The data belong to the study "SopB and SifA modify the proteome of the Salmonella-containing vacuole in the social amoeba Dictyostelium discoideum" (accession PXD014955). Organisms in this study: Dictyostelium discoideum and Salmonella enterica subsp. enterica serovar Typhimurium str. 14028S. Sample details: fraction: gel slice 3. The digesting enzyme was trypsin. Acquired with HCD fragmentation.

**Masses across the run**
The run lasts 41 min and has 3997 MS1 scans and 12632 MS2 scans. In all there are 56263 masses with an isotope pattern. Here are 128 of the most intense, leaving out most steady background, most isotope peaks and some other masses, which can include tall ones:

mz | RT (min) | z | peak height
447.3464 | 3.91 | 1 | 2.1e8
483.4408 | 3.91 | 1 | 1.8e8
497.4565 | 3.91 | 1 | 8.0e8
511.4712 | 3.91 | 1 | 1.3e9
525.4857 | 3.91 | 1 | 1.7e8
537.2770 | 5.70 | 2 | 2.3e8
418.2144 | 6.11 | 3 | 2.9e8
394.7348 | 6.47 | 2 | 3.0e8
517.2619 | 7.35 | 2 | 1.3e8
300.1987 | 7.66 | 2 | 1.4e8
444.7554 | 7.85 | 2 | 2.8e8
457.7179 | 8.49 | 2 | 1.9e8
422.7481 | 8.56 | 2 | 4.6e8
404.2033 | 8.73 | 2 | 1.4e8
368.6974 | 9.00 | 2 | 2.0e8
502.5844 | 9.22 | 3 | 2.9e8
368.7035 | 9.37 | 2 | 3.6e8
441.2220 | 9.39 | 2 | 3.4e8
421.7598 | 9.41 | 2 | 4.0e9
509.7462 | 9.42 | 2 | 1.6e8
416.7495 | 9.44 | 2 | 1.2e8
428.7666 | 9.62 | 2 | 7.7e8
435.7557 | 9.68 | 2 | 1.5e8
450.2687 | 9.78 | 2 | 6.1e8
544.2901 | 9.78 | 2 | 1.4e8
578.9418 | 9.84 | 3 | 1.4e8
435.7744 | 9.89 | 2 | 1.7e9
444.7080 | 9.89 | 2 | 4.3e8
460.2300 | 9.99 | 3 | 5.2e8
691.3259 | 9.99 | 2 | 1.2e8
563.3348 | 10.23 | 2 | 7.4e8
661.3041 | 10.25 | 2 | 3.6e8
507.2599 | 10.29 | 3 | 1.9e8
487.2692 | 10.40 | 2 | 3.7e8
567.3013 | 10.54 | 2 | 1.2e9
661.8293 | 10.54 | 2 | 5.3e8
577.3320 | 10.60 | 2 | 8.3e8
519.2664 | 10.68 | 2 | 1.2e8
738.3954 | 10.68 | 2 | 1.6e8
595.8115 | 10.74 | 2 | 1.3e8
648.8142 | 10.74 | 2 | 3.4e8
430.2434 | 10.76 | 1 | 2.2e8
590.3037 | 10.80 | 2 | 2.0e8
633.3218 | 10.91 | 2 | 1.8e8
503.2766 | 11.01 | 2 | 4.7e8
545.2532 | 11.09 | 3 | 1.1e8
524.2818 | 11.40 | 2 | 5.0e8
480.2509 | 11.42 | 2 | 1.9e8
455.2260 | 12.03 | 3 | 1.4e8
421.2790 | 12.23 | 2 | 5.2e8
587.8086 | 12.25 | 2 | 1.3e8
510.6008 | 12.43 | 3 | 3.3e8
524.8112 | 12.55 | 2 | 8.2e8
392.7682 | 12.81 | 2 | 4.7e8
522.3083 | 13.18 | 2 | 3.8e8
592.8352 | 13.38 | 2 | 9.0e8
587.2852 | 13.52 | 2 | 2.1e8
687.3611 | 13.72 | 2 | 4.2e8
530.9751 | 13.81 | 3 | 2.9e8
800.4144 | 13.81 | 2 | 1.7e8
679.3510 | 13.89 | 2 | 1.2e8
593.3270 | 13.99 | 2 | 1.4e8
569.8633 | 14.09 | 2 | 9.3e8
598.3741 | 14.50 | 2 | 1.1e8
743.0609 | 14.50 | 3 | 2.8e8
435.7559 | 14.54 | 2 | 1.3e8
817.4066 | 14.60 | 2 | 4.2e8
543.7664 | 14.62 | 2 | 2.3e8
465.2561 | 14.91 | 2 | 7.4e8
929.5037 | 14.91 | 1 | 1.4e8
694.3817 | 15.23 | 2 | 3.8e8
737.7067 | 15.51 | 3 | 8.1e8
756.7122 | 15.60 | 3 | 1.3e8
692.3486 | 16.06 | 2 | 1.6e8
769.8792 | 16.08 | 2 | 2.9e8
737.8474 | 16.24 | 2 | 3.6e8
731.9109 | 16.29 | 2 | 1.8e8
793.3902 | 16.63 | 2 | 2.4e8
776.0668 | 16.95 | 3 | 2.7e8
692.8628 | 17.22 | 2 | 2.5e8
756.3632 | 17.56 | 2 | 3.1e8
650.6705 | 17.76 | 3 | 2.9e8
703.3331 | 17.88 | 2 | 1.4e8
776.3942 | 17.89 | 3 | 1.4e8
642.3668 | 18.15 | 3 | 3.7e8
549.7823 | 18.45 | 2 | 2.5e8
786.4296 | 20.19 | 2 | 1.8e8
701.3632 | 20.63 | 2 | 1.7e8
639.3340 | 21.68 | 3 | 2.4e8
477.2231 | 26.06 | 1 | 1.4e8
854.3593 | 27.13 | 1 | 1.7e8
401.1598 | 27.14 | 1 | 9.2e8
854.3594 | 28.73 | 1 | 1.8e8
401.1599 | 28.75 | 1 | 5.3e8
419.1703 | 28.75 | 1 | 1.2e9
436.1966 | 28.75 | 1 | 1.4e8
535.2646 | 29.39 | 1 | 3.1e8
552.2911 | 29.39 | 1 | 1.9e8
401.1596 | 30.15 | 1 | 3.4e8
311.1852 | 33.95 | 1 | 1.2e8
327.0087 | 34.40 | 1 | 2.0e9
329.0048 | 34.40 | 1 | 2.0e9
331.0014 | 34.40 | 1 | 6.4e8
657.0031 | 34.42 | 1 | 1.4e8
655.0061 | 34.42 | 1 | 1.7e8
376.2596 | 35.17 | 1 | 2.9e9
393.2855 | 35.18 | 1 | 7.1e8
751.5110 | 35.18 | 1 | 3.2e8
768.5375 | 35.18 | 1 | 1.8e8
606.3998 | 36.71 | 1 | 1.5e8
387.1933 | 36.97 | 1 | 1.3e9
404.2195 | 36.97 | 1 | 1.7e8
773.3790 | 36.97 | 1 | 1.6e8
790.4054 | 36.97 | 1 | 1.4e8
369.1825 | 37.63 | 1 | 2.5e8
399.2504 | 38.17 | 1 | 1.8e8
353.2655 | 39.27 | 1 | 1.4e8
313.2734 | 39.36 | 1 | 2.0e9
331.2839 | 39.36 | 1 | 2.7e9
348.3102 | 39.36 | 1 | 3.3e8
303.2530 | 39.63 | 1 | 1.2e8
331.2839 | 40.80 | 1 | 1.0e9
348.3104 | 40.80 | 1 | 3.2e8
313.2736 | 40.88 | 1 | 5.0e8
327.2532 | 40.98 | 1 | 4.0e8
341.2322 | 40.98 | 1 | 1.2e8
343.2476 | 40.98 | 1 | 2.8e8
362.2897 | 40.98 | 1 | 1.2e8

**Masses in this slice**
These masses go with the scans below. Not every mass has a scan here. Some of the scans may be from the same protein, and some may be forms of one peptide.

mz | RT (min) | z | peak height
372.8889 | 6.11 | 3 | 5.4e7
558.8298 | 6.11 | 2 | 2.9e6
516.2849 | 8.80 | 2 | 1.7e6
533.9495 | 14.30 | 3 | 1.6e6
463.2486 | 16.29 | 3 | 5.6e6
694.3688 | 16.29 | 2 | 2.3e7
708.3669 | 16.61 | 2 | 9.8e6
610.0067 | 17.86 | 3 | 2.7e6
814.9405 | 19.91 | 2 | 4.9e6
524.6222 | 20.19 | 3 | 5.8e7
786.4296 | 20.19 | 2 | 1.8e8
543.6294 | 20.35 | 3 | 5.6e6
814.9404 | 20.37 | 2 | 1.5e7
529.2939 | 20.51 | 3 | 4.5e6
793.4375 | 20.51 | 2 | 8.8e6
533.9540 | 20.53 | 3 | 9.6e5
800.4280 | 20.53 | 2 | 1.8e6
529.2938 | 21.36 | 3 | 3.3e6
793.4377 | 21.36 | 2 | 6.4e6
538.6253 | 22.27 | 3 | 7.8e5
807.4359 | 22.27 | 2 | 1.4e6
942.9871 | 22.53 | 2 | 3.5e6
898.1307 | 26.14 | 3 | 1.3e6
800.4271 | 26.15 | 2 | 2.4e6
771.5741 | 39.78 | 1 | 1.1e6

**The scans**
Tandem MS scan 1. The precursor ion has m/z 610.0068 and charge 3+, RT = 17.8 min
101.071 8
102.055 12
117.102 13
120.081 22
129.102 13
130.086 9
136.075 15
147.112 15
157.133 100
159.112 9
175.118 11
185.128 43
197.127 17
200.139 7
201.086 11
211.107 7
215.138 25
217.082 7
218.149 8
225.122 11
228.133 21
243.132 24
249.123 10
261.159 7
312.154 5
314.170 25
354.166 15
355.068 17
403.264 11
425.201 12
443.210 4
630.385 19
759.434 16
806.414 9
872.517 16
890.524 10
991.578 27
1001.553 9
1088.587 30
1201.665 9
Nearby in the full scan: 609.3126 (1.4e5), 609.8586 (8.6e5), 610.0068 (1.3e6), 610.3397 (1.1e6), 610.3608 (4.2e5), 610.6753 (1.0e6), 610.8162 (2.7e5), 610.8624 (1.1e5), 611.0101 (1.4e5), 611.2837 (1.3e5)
Peptide call: AIEIEALSEIENLK[Carbamidomethyl]AK - 90%
Annotated peaks:
E immonium: 102.055
y1-H2O: 129.102
y1-NH3: 130.086
y1: 147.112
a2: 157.133
b2: 185.128
y2-H2O: 200.139
internal-EA: 201.086
internal-IE-CO: 215.138
internal-SE: 217.082
y2: 218.149
internal-IE-H2O: 225.122
internal-NL: 228.133
internal-IE: 243.132
b3: 314.170
y3: 403.264
internal-EIEA: 443.210
y5: 630.385
y6: 759.434
y7: 872.517
y8: 1001.553
y9: 1088.587
y10: 1201.665

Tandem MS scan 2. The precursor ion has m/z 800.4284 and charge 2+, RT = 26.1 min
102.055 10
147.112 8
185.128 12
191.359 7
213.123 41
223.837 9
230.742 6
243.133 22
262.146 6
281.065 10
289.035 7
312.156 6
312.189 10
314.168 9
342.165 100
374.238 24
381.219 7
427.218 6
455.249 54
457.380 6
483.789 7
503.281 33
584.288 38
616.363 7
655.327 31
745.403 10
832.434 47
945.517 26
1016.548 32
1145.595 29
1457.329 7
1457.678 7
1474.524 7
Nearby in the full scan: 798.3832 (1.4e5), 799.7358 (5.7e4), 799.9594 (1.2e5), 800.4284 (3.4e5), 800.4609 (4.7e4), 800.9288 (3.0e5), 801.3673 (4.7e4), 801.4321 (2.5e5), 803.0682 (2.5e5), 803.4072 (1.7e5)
Peptide call: [Formyl]-AIEIEALSEIENLK - 90%
Annotated peaks:
E immonium: 102.055
y1: 147.112
a2: 185.128
b2: 213.123
internal-IE: 243.133
a3: 314.168
b3: 342.165
y3: 374.238
b4: 455.249
y4: 503.281
b5: 584.288
y5: 616.363
b6: 655.327
y6: 745.403
y7: 832.434
y8: 945.517
y9: 1016.548
y10: 1145.595

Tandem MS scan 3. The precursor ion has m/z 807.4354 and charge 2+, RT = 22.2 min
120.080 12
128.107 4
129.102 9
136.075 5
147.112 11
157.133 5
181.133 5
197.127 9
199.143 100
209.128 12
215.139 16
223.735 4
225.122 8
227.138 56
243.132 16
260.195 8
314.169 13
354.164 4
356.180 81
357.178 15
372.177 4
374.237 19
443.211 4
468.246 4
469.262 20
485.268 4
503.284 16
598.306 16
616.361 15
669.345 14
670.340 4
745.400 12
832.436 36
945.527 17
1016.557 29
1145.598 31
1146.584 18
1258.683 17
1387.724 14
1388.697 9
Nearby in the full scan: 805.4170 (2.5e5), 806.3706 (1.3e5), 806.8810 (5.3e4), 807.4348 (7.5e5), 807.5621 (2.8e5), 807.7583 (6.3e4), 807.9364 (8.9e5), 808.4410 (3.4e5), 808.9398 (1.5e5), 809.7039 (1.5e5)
Against scan 2, the neutral mass is about 14.01 Da heavier. Recurring here: that scan's y3, y4, y5, y6, y7, y8, y9 and y10. Moved by the same mass: that scan's b2 to 227.138, b3 to 356.180, b4 to 469.262, b5 to 598.306, b6 to 669.345.
Peptide call: [Acetyl]-AIEIEALSEIENLK - 85%
Annotated peaks:
y1-H2O: 129.102
y1: 147.112
a2: 199.143
b2-H2O: 209.128
internal-IE-CO: 215.139
internal-IE-H2O: 225.122
b2: 227.138
internal-IE: 243.132
y2: 260.195
internal-IEA: 314.169
internal-EIE-H2O: 354.164
b3: 356.180
internal-EIE: 372.177
y3: 374.237
internal-EIEA: 443.211
b4: 469.262
y4-H2O: 485.268
y4: 503.284
b5: 598.306
y5: 616.361
b6: 669.345
y6: 745.400
y7: 832.436
y8: 945.527
y9: 1016.557
y10: 1145.598
y11: 1258.683
y12: 1387.724

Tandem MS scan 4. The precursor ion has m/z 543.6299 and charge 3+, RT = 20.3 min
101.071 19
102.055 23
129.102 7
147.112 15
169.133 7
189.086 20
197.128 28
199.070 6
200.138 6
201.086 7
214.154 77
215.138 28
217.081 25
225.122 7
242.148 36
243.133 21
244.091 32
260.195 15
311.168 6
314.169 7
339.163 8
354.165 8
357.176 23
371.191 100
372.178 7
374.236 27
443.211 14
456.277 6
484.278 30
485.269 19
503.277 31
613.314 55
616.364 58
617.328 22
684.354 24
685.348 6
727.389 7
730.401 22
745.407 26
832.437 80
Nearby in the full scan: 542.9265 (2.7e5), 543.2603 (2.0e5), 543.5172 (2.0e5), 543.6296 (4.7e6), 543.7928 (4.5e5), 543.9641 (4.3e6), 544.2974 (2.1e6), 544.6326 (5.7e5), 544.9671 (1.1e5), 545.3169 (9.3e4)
Relative to scan 3, the neutral mass is about 15.01 Da heavier. Shared peaks include scan 3's y1, y2, y3, y4, y5, y6 and y7. Shifted by that mass: scan 3's b2 to 242.148, b3 to 371.191, b4 to 484.278, b5 to 613.314, b6 to 684.354.
Peptide call: [Carbamidomethyl]-AIEIEALSEIENLK - 75%
Annotated peaks:
a1: 101.071
E immonium: 102.055
y1-H2O: 129.102
y1: 147.112
internal-SE-CO: 189.086
internal-SE-H2O: 199.070
internal-EA: 201.086
a2: 214.154
internal-IE-CO: 215.138
internal-SE: 217.081
internal-IE-H2O: 225.122
b2: 242.148
internal-IE: 243.133
internal-EN: 244.091
y2: 260.195
internal-IEA: 314.169
internal-IEN-H2O: 339.163
internal-IEN: 357.176
b3: 371.191
y3: 374.236
internal-EIEA: 443.211
a4: 456.277
b4: 484.278
y4-H2O: 485.269
y4: 503.277
b5: 613.314
y5: 616.364
b6: 684.354
y6-H2O: 727.389
y6: 745.407
y7: 832.437

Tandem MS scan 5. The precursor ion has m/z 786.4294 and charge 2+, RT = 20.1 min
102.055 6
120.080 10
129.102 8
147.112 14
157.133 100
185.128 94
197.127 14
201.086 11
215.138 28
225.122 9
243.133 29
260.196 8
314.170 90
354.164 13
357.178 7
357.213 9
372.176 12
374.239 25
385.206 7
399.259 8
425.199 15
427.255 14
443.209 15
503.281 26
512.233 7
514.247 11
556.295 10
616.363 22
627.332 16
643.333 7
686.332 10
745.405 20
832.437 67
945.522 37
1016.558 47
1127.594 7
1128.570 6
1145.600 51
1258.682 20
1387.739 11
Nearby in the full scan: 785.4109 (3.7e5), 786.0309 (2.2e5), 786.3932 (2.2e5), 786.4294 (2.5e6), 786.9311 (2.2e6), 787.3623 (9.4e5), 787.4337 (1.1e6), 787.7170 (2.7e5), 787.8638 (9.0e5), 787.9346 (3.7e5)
Against scan 2, this peptide measures about 28.00 Da lighter. Shared peaks include that scan's y3, y4, y5, y6, y7, y8, y9 and y10. Shifted by that mass: scan 2's b2 to 185.128, b3 to 314.170, b4 to 427.255, b5 to 556.295, b6 to 627.332.
Peptide call: AIEIEALSEIENLK - 99%
Annotated peaks:
E immonium: 102.055
y1-H2O: 129.102
y1: 147.112
a2: 157.133
b2: 185.128
internal-EA: 201.086
internal-IE-CO: 215.138
internal-IE-H2O: 225.122
internal-IE: 243.133
y2: 260.196
b3: 314.170
internal-EIE-H2O: 354.164
internal-IEN: 357.178
y3-NH3: 357.213
internal-EIE: 372.176
y3: 374.239
a4: 399.259
b4: 427.255
internal-EIEA: 443.209
y4: 503.281
b5: 556.295
y5: 616.363
b6: 627.332
y6: 745.405
y7: 832.437
y8: 945.522
y9: 1016.558
y10-H2O: 1127.594
y10-NH3: 1128.570
y10: 1145.600
y11: 1258.682

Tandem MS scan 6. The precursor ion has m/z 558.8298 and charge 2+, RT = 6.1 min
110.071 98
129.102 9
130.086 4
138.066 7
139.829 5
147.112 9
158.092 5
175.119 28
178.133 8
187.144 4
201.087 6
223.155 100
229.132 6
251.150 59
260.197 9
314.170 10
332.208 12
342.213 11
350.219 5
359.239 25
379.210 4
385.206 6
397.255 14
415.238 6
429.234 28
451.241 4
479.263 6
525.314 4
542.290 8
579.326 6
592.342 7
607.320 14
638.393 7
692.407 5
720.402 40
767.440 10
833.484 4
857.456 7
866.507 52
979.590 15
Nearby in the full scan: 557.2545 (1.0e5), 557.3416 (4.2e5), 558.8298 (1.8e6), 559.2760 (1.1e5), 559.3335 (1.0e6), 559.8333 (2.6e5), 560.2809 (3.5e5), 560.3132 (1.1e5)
Peptide call: HIVEIQHIK - 99%
Annotated peaks:
H immonium: 110.071
y1-H2O: 129.102
y1-NH3: 130.086
y1: 147.112
a2: 223.155
b2: 251.150
y2: 260.197
b3-H2O: 332.208
b3: 350.219
internal-IQH: 379.210
y3: 397.255
b7 2+: 429.234
b4: 479.263
y4: 525.314
b5: 592.342
y5: 638.393
a6: 692.407
b6: 720.402
y6: 767.440
b7: 857.456
y7: 866.507
y8: 979.590

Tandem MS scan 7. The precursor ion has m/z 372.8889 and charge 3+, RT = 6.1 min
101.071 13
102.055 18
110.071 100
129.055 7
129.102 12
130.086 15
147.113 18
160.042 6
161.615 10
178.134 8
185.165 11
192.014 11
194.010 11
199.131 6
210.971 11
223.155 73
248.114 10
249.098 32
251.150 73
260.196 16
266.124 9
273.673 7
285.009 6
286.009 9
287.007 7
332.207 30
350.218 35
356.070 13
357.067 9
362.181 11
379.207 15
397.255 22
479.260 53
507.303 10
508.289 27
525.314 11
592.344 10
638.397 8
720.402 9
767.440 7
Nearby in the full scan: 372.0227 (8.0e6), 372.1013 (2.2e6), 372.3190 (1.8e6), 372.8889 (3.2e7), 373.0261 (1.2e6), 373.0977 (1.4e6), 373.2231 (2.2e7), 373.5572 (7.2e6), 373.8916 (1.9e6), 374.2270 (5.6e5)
The same neutral mass as scan 6, at another charge and at about the same time. Shared peaks include that scan's b5, b6, y1, y2, y3, y4, y5 and y6.
Peptide call: HIVEIQHIK - 99%
Annotated peaks:
Q immonium: 101.071
E immonium: 102.055
H immonium: 110.071
y1-H2O: 129.102
y1-NH3: 130.086
y1: 147.113
y3 2+: 199.131
a2: 223.155
b2: 251.150
y2: 260.196
internal-QH: 266.124
b3-H2O: 332.207
b3: 350.218
internal-IQH: 379.207
y3: 397.255
b4: 479.260
y4-H2O: 507.303
y4-NH3: 508.289
y4: 525.314
b5: 592.344
y5: 638.397
b6: 720.402
y6: 767.440

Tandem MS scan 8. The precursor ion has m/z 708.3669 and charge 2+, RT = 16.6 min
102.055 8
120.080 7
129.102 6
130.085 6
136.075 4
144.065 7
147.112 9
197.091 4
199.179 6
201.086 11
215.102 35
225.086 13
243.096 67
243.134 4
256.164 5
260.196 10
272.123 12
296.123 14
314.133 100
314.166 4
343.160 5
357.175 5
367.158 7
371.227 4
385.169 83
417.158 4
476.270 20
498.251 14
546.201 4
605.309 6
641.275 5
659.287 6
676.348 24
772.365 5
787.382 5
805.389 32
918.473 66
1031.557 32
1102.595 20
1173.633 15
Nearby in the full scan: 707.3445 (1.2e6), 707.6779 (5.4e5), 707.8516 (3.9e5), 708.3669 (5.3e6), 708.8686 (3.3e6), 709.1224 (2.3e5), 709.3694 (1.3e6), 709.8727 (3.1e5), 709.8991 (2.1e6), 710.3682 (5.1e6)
Peptide call: [Acetyl]-AEAAIIEAESEIK - 75%
Annotated peaks:
E immonium: 102.055
y1-H2O: 129.102
y1-NH3: 130.085
y1: 147.112
internal-EA: 201.086
a2: 215.102
b2-H2O: 225.086
b2: 243.096
internal-IE: 243.134
internal-AAI: 256.164
y2: 260.196
internal-EAA: 272.123
b3-H2O: 296.123
b3: 314.133
a4: 357.175
b4-H2O: 367.158
y3-H2O: 371.227
b4: 385.169
internal-EAES: 417.158
y4: 476.270
b5: 498.251
y5: 605.309
y6: 676.348
y7-H2O: 787.382
y7: 805.389
y8: 918.473
y9: 1031.557
y10: 1102.595
y11: 1173.633

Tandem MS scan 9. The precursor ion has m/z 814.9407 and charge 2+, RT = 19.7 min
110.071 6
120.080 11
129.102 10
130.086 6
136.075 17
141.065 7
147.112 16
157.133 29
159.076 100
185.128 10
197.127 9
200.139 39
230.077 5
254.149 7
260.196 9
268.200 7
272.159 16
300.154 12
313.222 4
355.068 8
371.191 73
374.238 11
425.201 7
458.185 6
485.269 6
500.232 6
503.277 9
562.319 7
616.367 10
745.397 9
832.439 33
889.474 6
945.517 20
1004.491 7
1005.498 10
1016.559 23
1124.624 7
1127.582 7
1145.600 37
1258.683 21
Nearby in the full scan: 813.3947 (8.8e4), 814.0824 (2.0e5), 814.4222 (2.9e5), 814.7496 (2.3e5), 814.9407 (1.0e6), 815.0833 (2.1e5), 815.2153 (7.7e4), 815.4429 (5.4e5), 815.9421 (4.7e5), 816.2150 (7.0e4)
Against scan 5, the neutral mass is about 57.02 Da heavier. Recurring here: scan 5's y3, y4, y5, y7, y8, y9, y10 and y11. Moved by the same mass: scan 5's b3 to 371.191.
Peptide call: AIE[Carbamidomethyl]IEALSEIENLK - 75%; or [Carbamidomethyl]-AIEIEALSEIENLK - 15%
Annotated peaks (first sequence):
y1-H2O: 129.102
y1-NH3: 130.086
y1: 147.112
a2: 157.133
b2: 185.128
internal-ALS-H2O: 254.149
y2: 260.196
internal-ALS: 272.159
internal-IE[Carbamidomethyl]: 300.154
b3: 371.191
y3: 374.238
y4-H2O: 485.269
internal-E[Carbamidomethyl]IEA: 500.232
y4: 503.277
y5: 616.367
y7: 832.439
y8: 945.517
y9: 1016.559
y10-H2O: 1127.582
y10: 1145.600
y11: 1258.683

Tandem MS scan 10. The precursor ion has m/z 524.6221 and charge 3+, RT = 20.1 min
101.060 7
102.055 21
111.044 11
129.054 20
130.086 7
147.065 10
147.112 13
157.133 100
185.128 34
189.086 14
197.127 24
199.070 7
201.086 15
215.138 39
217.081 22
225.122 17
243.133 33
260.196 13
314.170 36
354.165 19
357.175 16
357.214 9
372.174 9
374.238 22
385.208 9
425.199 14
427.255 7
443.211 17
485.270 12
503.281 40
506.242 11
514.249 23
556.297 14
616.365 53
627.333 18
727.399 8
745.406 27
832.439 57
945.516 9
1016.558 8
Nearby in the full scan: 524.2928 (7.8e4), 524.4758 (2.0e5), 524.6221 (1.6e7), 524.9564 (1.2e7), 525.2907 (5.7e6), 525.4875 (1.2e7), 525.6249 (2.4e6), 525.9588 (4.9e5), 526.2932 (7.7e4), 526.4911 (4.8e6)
The same neutral mass as scan 5, at another charge and at about the same time. Shared peaks include that scan's y2, y3, y4, y5, y6, y7, y8 and y9.
Peptide call: AIEIEALSEIENLK - 99%
Annotated peaks:
E immonium: 102.055
y1-NH3: 130.086
y1: 147.112
a2: 157.133
b2: 185.128
internal-SE-CO: 189.086
internal-SE-H2O: 199.070
internal-EA: 201.086
internal-IE-CO: 215.138
internal-SE: 217.081
internal-IE-H2O: 225.122
internal-IE: 243.133
y2: 260.196
b3: 314.170
internal-EIE-H2O: 354.165
internal-IEN: 357.175
y3-NH3: 357.214
internal-EIE: 372.174
y3: 374.238
b4: 427.255
internal-EIEA: 443.211
y4-H2O: 485.270
y4: 503.281
b5: 556.297
y5: 616.365
b6: 627.333
y6-H2O: 727.399
y6: 745.406
y7: 832.439
y8: 945.516
y9: 1016.558

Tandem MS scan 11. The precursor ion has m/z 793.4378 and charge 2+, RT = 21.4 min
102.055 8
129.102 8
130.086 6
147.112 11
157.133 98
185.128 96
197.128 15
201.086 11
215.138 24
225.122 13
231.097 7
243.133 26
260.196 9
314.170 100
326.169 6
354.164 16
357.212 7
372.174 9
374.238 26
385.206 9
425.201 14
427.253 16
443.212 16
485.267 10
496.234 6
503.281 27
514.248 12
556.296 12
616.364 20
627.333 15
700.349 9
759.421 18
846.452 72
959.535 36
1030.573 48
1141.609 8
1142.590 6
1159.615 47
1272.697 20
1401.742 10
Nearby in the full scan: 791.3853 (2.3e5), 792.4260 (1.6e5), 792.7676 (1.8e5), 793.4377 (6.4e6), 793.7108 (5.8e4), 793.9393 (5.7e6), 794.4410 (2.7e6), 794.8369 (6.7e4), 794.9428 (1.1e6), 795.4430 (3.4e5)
Compared with scan 10, the neutral mass is about 14.02 Da heavier. The peaks in common include that scan's b4, b5, b6, y1, y2, y3, y4 and y5. Shifted by that mass: that scan's y6 to 759.421, y7 to 846.452, y8 to 959.535, y9 to 1030.573.
Peptide call: AIEIEALSE[Methyl]IENLK - 90%
Annotated peaks:
E immonium: 102.055
y1-H2O: 129.102
y1-NH3: 130.086
y1: 147.112
a2: 157.133
b2: 185.128
internal-EA: 201.086
internal-IE-CO: 215.138
internal-IE-H2O: 225.122
internal-SE[Methyl]: 231.097
internal-IE: 243.133
y2: 260.196
b3: 314.170
internal-EIE-H2O: 354.164
y3-NH3: 357.212
internal-EIE: 372.174
y3: 374.238
b4: 427.253
internal-EIEA: 443.212
y4-H2O: 485.267
y4: 503.281
b5: 556.296
y5: 616.364
b6: 627.333
y6: 759.421
y7: 846.452
y8: 959.535
y9: 1030.573
y10-H2O: 1141.609
y10-NH3: 1142.590
y10: 1159.615
y11: 1272.697
y12: 1401.742

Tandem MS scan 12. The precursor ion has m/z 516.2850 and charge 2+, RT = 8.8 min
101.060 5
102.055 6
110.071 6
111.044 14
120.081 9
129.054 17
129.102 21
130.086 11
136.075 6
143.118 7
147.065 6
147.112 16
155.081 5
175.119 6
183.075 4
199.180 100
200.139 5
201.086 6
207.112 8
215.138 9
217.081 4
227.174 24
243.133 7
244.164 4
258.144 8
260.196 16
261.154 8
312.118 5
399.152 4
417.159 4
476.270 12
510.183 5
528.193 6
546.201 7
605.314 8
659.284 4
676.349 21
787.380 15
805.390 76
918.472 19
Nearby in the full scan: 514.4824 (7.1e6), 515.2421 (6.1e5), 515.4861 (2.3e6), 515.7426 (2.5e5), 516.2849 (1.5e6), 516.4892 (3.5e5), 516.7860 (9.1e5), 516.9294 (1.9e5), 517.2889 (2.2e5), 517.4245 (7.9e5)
Peptide call: IIEAESEIK - 99%
Annotated peaks:
E immonium: 102.055
y1-H2O: 129.102
y1-NH3: 130.086
y1: 147.112
internal-EA-H2O: 183.075
a2: 199.180
internal-EA: 201.086
internal-IE-CO: 215.138
internal-ES: 217.081
b2: 227.174
internal-IE: 243.133
y2: 260.196
internal-EAES: 417.159
y4: 476.270
y5: 605.314
y6: 676.349
y7-H2O: 787.380
y7: 805.390
y8: 918.472

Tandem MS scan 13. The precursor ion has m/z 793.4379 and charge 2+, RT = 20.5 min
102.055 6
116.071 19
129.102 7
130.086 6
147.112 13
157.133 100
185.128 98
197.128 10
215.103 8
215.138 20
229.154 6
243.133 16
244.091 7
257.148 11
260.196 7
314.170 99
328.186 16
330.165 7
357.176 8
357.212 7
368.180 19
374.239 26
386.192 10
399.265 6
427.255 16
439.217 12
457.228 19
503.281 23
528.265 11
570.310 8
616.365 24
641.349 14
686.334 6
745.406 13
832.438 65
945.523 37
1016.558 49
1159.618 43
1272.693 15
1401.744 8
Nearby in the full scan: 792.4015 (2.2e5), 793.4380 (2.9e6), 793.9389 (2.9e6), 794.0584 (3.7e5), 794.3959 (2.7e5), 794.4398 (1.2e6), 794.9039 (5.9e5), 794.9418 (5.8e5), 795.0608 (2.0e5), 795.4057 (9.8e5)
Same precursor as scan 11. A modification may sit on another residue here, which would move the fragments between the two sites. Shared peaks include that scan's y1, y2, y3, y4, y5, y10, y11 and y12.
Peptide call: AIEIE[Methyl]ALSEIENLK - 90%
Annotated peaks:
E immonium: 102.055
y1-H2O: 129.102
y1-NH3: 130.086
y1: 147.112
a2: 157.133
b2: 185.128
internal-E[Methyl]A: 215.103
internal-IE-CO: 215.138
internal-IE[Methyl]-CO: 229.154
internal-IE: 243.133
internal-EN: 244.091
internal-IE[Methyl]: 257.148
y2: 260.196
b3: 314.170
internal-IE[Methyl]A: 328.186
internal-LSE: 330.165
internal-IEN: 357.176
y3-NH3: 357.212
internal-EIE[Methyl]-H2O: 368.180
y3: 374.239
internal-EIE[Methyl]: 386.192
b4: 427.255
internal-EIE[Methyl]A: 457.228
y4: 503.281
b5: 570.310
y5: 616.365
b6: 641.349
y6: 745.406
y7: 832.438
y8: 945.523
y9: 1016.558
y10: 1159.618
y11: 1272.693
y12: 1401.744

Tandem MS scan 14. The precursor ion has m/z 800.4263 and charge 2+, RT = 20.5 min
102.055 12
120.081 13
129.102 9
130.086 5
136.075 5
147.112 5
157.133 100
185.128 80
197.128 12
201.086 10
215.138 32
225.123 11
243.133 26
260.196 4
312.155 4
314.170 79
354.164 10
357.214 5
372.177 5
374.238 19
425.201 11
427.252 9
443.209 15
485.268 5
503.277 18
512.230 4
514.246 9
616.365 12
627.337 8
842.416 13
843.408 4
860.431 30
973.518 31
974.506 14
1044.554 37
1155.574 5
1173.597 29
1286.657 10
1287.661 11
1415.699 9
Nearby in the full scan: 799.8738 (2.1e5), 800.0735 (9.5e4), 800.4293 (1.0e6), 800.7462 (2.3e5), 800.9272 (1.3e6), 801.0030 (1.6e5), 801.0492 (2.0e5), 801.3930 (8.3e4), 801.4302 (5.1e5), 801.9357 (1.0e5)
Same precursor as scan 2, but 6 min earlier. A modification may sit on another residue here, which would move the fragments between the two sites. Shared peaks include scan 2's y1, y3, y4 and y5.
Peptide call: AIEIEALS[Formyl]EIENLK - 90%
Annotated peaks:
E immonium: 102.055
y1-H2O: 129.102
y1-NH3: 130.086
y1: 147.112
a2: 157.133
b2: 185.128
internal-EA: 201.086
internal-IE-CO: 215.138
internal-IE-H2O: 225.123
internal-IE: 243.133
y2: 260.196
b3: 314.170
internal-EIE-H2O: 354.164
y3-NH3: 357.214
internal-EIE: 372.177
y3: 374.238
b4: 427.252
internal-EIEA: 443.209
y4-H2O: 485.268
y4: 503.277
y5: 616.365
b6: 627.337
y7-H2O: 842.416
y7-NH3: 843.408
y7: 860.431
y8: 973.518
y9: 1044.554
y10: 1173.597

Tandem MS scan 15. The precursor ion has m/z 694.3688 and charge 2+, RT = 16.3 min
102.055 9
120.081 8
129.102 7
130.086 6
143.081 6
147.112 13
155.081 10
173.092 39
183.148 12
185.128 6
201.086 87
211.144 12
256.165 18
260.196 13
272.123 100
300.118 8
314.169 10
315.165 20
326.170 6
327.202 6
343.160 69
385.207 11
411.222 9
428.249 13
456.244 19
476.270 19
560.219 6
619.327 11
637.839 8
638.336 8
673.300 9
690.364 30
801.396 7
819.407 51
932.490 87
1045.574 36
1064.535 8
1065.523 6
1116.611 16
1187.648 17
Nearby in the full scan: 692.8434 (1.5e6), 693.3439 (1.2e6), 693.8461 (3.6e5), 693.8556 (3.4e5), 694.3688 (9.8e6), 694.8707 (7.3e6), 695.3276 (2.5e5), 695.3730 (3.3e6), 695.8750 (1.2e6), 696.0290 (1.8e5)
Relative to scan 12, the neutral mass is about 356.17 Da heavier. The peaks in common include scan 12's y1, y2 and y4.
Peptide call: AEAAIIEAE[Methyl]SEIK - 90%
Annotated peaks:
E immonium: 102.055
y1-H2O: 129.102
y1-NH3: 130.086
internal-AA: 143.081
y1: 147.112
a2: 173.092
internal-AI: 185.128
b2: 201.086
internal-AAI: 256.165
y2: 260.196
b3: 272.123
internal-IEA: 314.169
a4: 315.165
b4: 343.160
internal-EAAI: 385.207
a5: 428.249
b5: 456.244
y4: 476.270
y5: 619.327
y6: 690.364
y7-H2O: 801.396
y7: 819.407
y8: 932.490
y9: 1045.574
y10: 1116.611
y11: 1187.648

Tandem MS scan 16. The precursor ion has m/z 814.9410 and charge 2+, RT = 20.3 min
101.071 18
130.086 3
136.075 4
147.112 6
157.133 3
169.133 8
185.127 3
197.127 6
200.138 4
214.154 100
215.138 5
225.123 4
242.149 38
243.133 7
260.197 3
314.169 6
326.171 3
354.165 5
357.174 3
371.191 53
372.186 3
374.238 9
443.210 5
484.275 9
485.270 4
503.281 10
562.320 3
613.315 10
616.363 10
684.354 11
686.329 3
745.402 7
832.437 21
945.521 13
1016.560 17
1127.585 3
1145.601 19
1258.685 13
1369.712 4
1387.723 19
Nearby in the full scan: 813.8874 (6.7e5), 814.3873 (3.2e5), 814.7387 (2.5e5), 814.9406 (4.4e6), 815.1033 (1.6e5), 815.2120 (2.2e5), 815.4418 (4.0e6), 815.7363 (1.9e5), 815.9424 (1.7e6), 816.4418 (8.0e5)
Compared with scan 10, the neutral mass is about 57.02 Da heavier. Recurring here: that scan's y2, y3, y4, y5, y6, y7, y8 and y9. Shifted by that mass: that scan's b2 to 242.149, b3 to 371.191, b4 to 484.275, b5 to 613.315, b6 to 684.354.
Peptide call: [Carbamidomethyl]-AIEIEALSEIENLK - 60%
Annotated peaks:
a1: 101.071
y1-NH3: 130.086
y1: 147.112
internal-AL-CO: 157.133
internal-AL: 185.127
a2: 214.154
internal-IE-CO: 215.138
internal-IE-H2O: 225.123
b2: 242.149
internal-IE: 243.133
y2: 260.197
internal-IEA: 314.169
internal-IEN: 357.174
b3: 371.191
y3: 374.238
internal-EIEA: 443.210
b4: 484.275
y4-H2O: 485.270
y4: 503.281
b5: 613.315
y5: 616.363
b6: 684.354
y6: 745.402
y7: 832.437
y8: 945.521
y9: 1016.560
y10-H2O: 1127.585
y10: 1145.601
y11: 1258.685
y12-H2O: 1369.712
y12: 1387.723

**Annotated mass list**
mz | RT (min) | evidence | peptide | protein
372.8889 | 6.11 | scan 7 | HIVEIQHIK | mvpB
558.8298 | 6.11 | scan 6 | HIVEIQHIK | mvpB
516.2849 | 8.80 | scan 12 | IIEAESEIK | mvpB
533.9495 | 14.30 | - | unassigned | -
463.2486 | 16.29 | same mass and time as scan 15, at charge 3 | AEAAIIEAE[Methyl]SEIK | mvpB
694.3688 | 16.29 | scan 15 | AEAAIIEAE[Methyl]SEIK | mvpB
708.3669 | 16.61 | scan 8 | [Acetyl]-AEAAIIEAESEIK (uncertain) | mvpB, if the peptide is right
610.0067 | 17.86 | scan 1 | AIEIEALSEIENLK[Carbamidomethyl]AK | mvpB
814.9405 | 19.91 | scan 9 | AIE[Carbamidomethyl]IEALSEIENLK (site uncertain) | mvpB
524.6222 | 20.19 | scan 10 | AIEIEALSEIENLK | mvpB
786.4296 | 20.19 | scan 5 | AIEIEALSEIENLK | mvpB
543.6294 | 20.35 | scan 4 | [Carbamidomethyl]-AIEIEALSEIENLK (uncertain) | mvpB, if the peptide is right
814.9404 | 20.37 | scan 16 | [Carbamidomethyl]-AIEIEALSEIENLK (uncertain) | mvpB, if the peptide is right
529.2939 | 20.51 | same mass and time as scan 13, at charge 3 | AIEIE[Methyl]ALSEIENLK | mvpB
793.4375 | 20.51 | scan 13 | AIEIE[Methyl]ALSEIENLK | mvpB
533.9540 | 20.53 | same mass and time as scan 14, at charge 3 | AIEIEALS[Formyl]EIENLK | mvpB
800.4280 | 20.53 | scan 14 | AIEIEALS[Formyl]EIENLK | mvpB
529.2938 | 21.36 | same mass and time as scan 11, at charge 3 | AIEIEALSE[Methyl]IENLK | mvpB
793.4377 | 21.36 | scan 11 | AIEIEALSE[Methyl]IENLK | mvpB
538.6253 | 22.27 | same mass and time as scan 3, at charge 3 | [Acetyl]-AIEIEALSEIENLK | mvpB
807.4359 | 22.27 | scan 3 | [Acetyl]-AIEIEALSEIENLK | mvpB
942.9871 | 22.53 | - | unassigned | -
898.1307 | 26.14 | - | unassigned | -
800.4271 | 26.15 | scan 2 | [Formyl]-AIEIEALSEIENLK | mvpB
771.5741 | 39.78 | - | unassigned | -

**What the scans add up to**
- Scans 1, 2, 3, 5, 6, 7, 9, 10, 11, 12, 13, 14 and 15: 5 peptides of Major vault protein beta (mvpB, P54659). These scans cover residues 716-728 and 736-760 of its 846 residues. Scans 4, 8 and 16 may belong here too.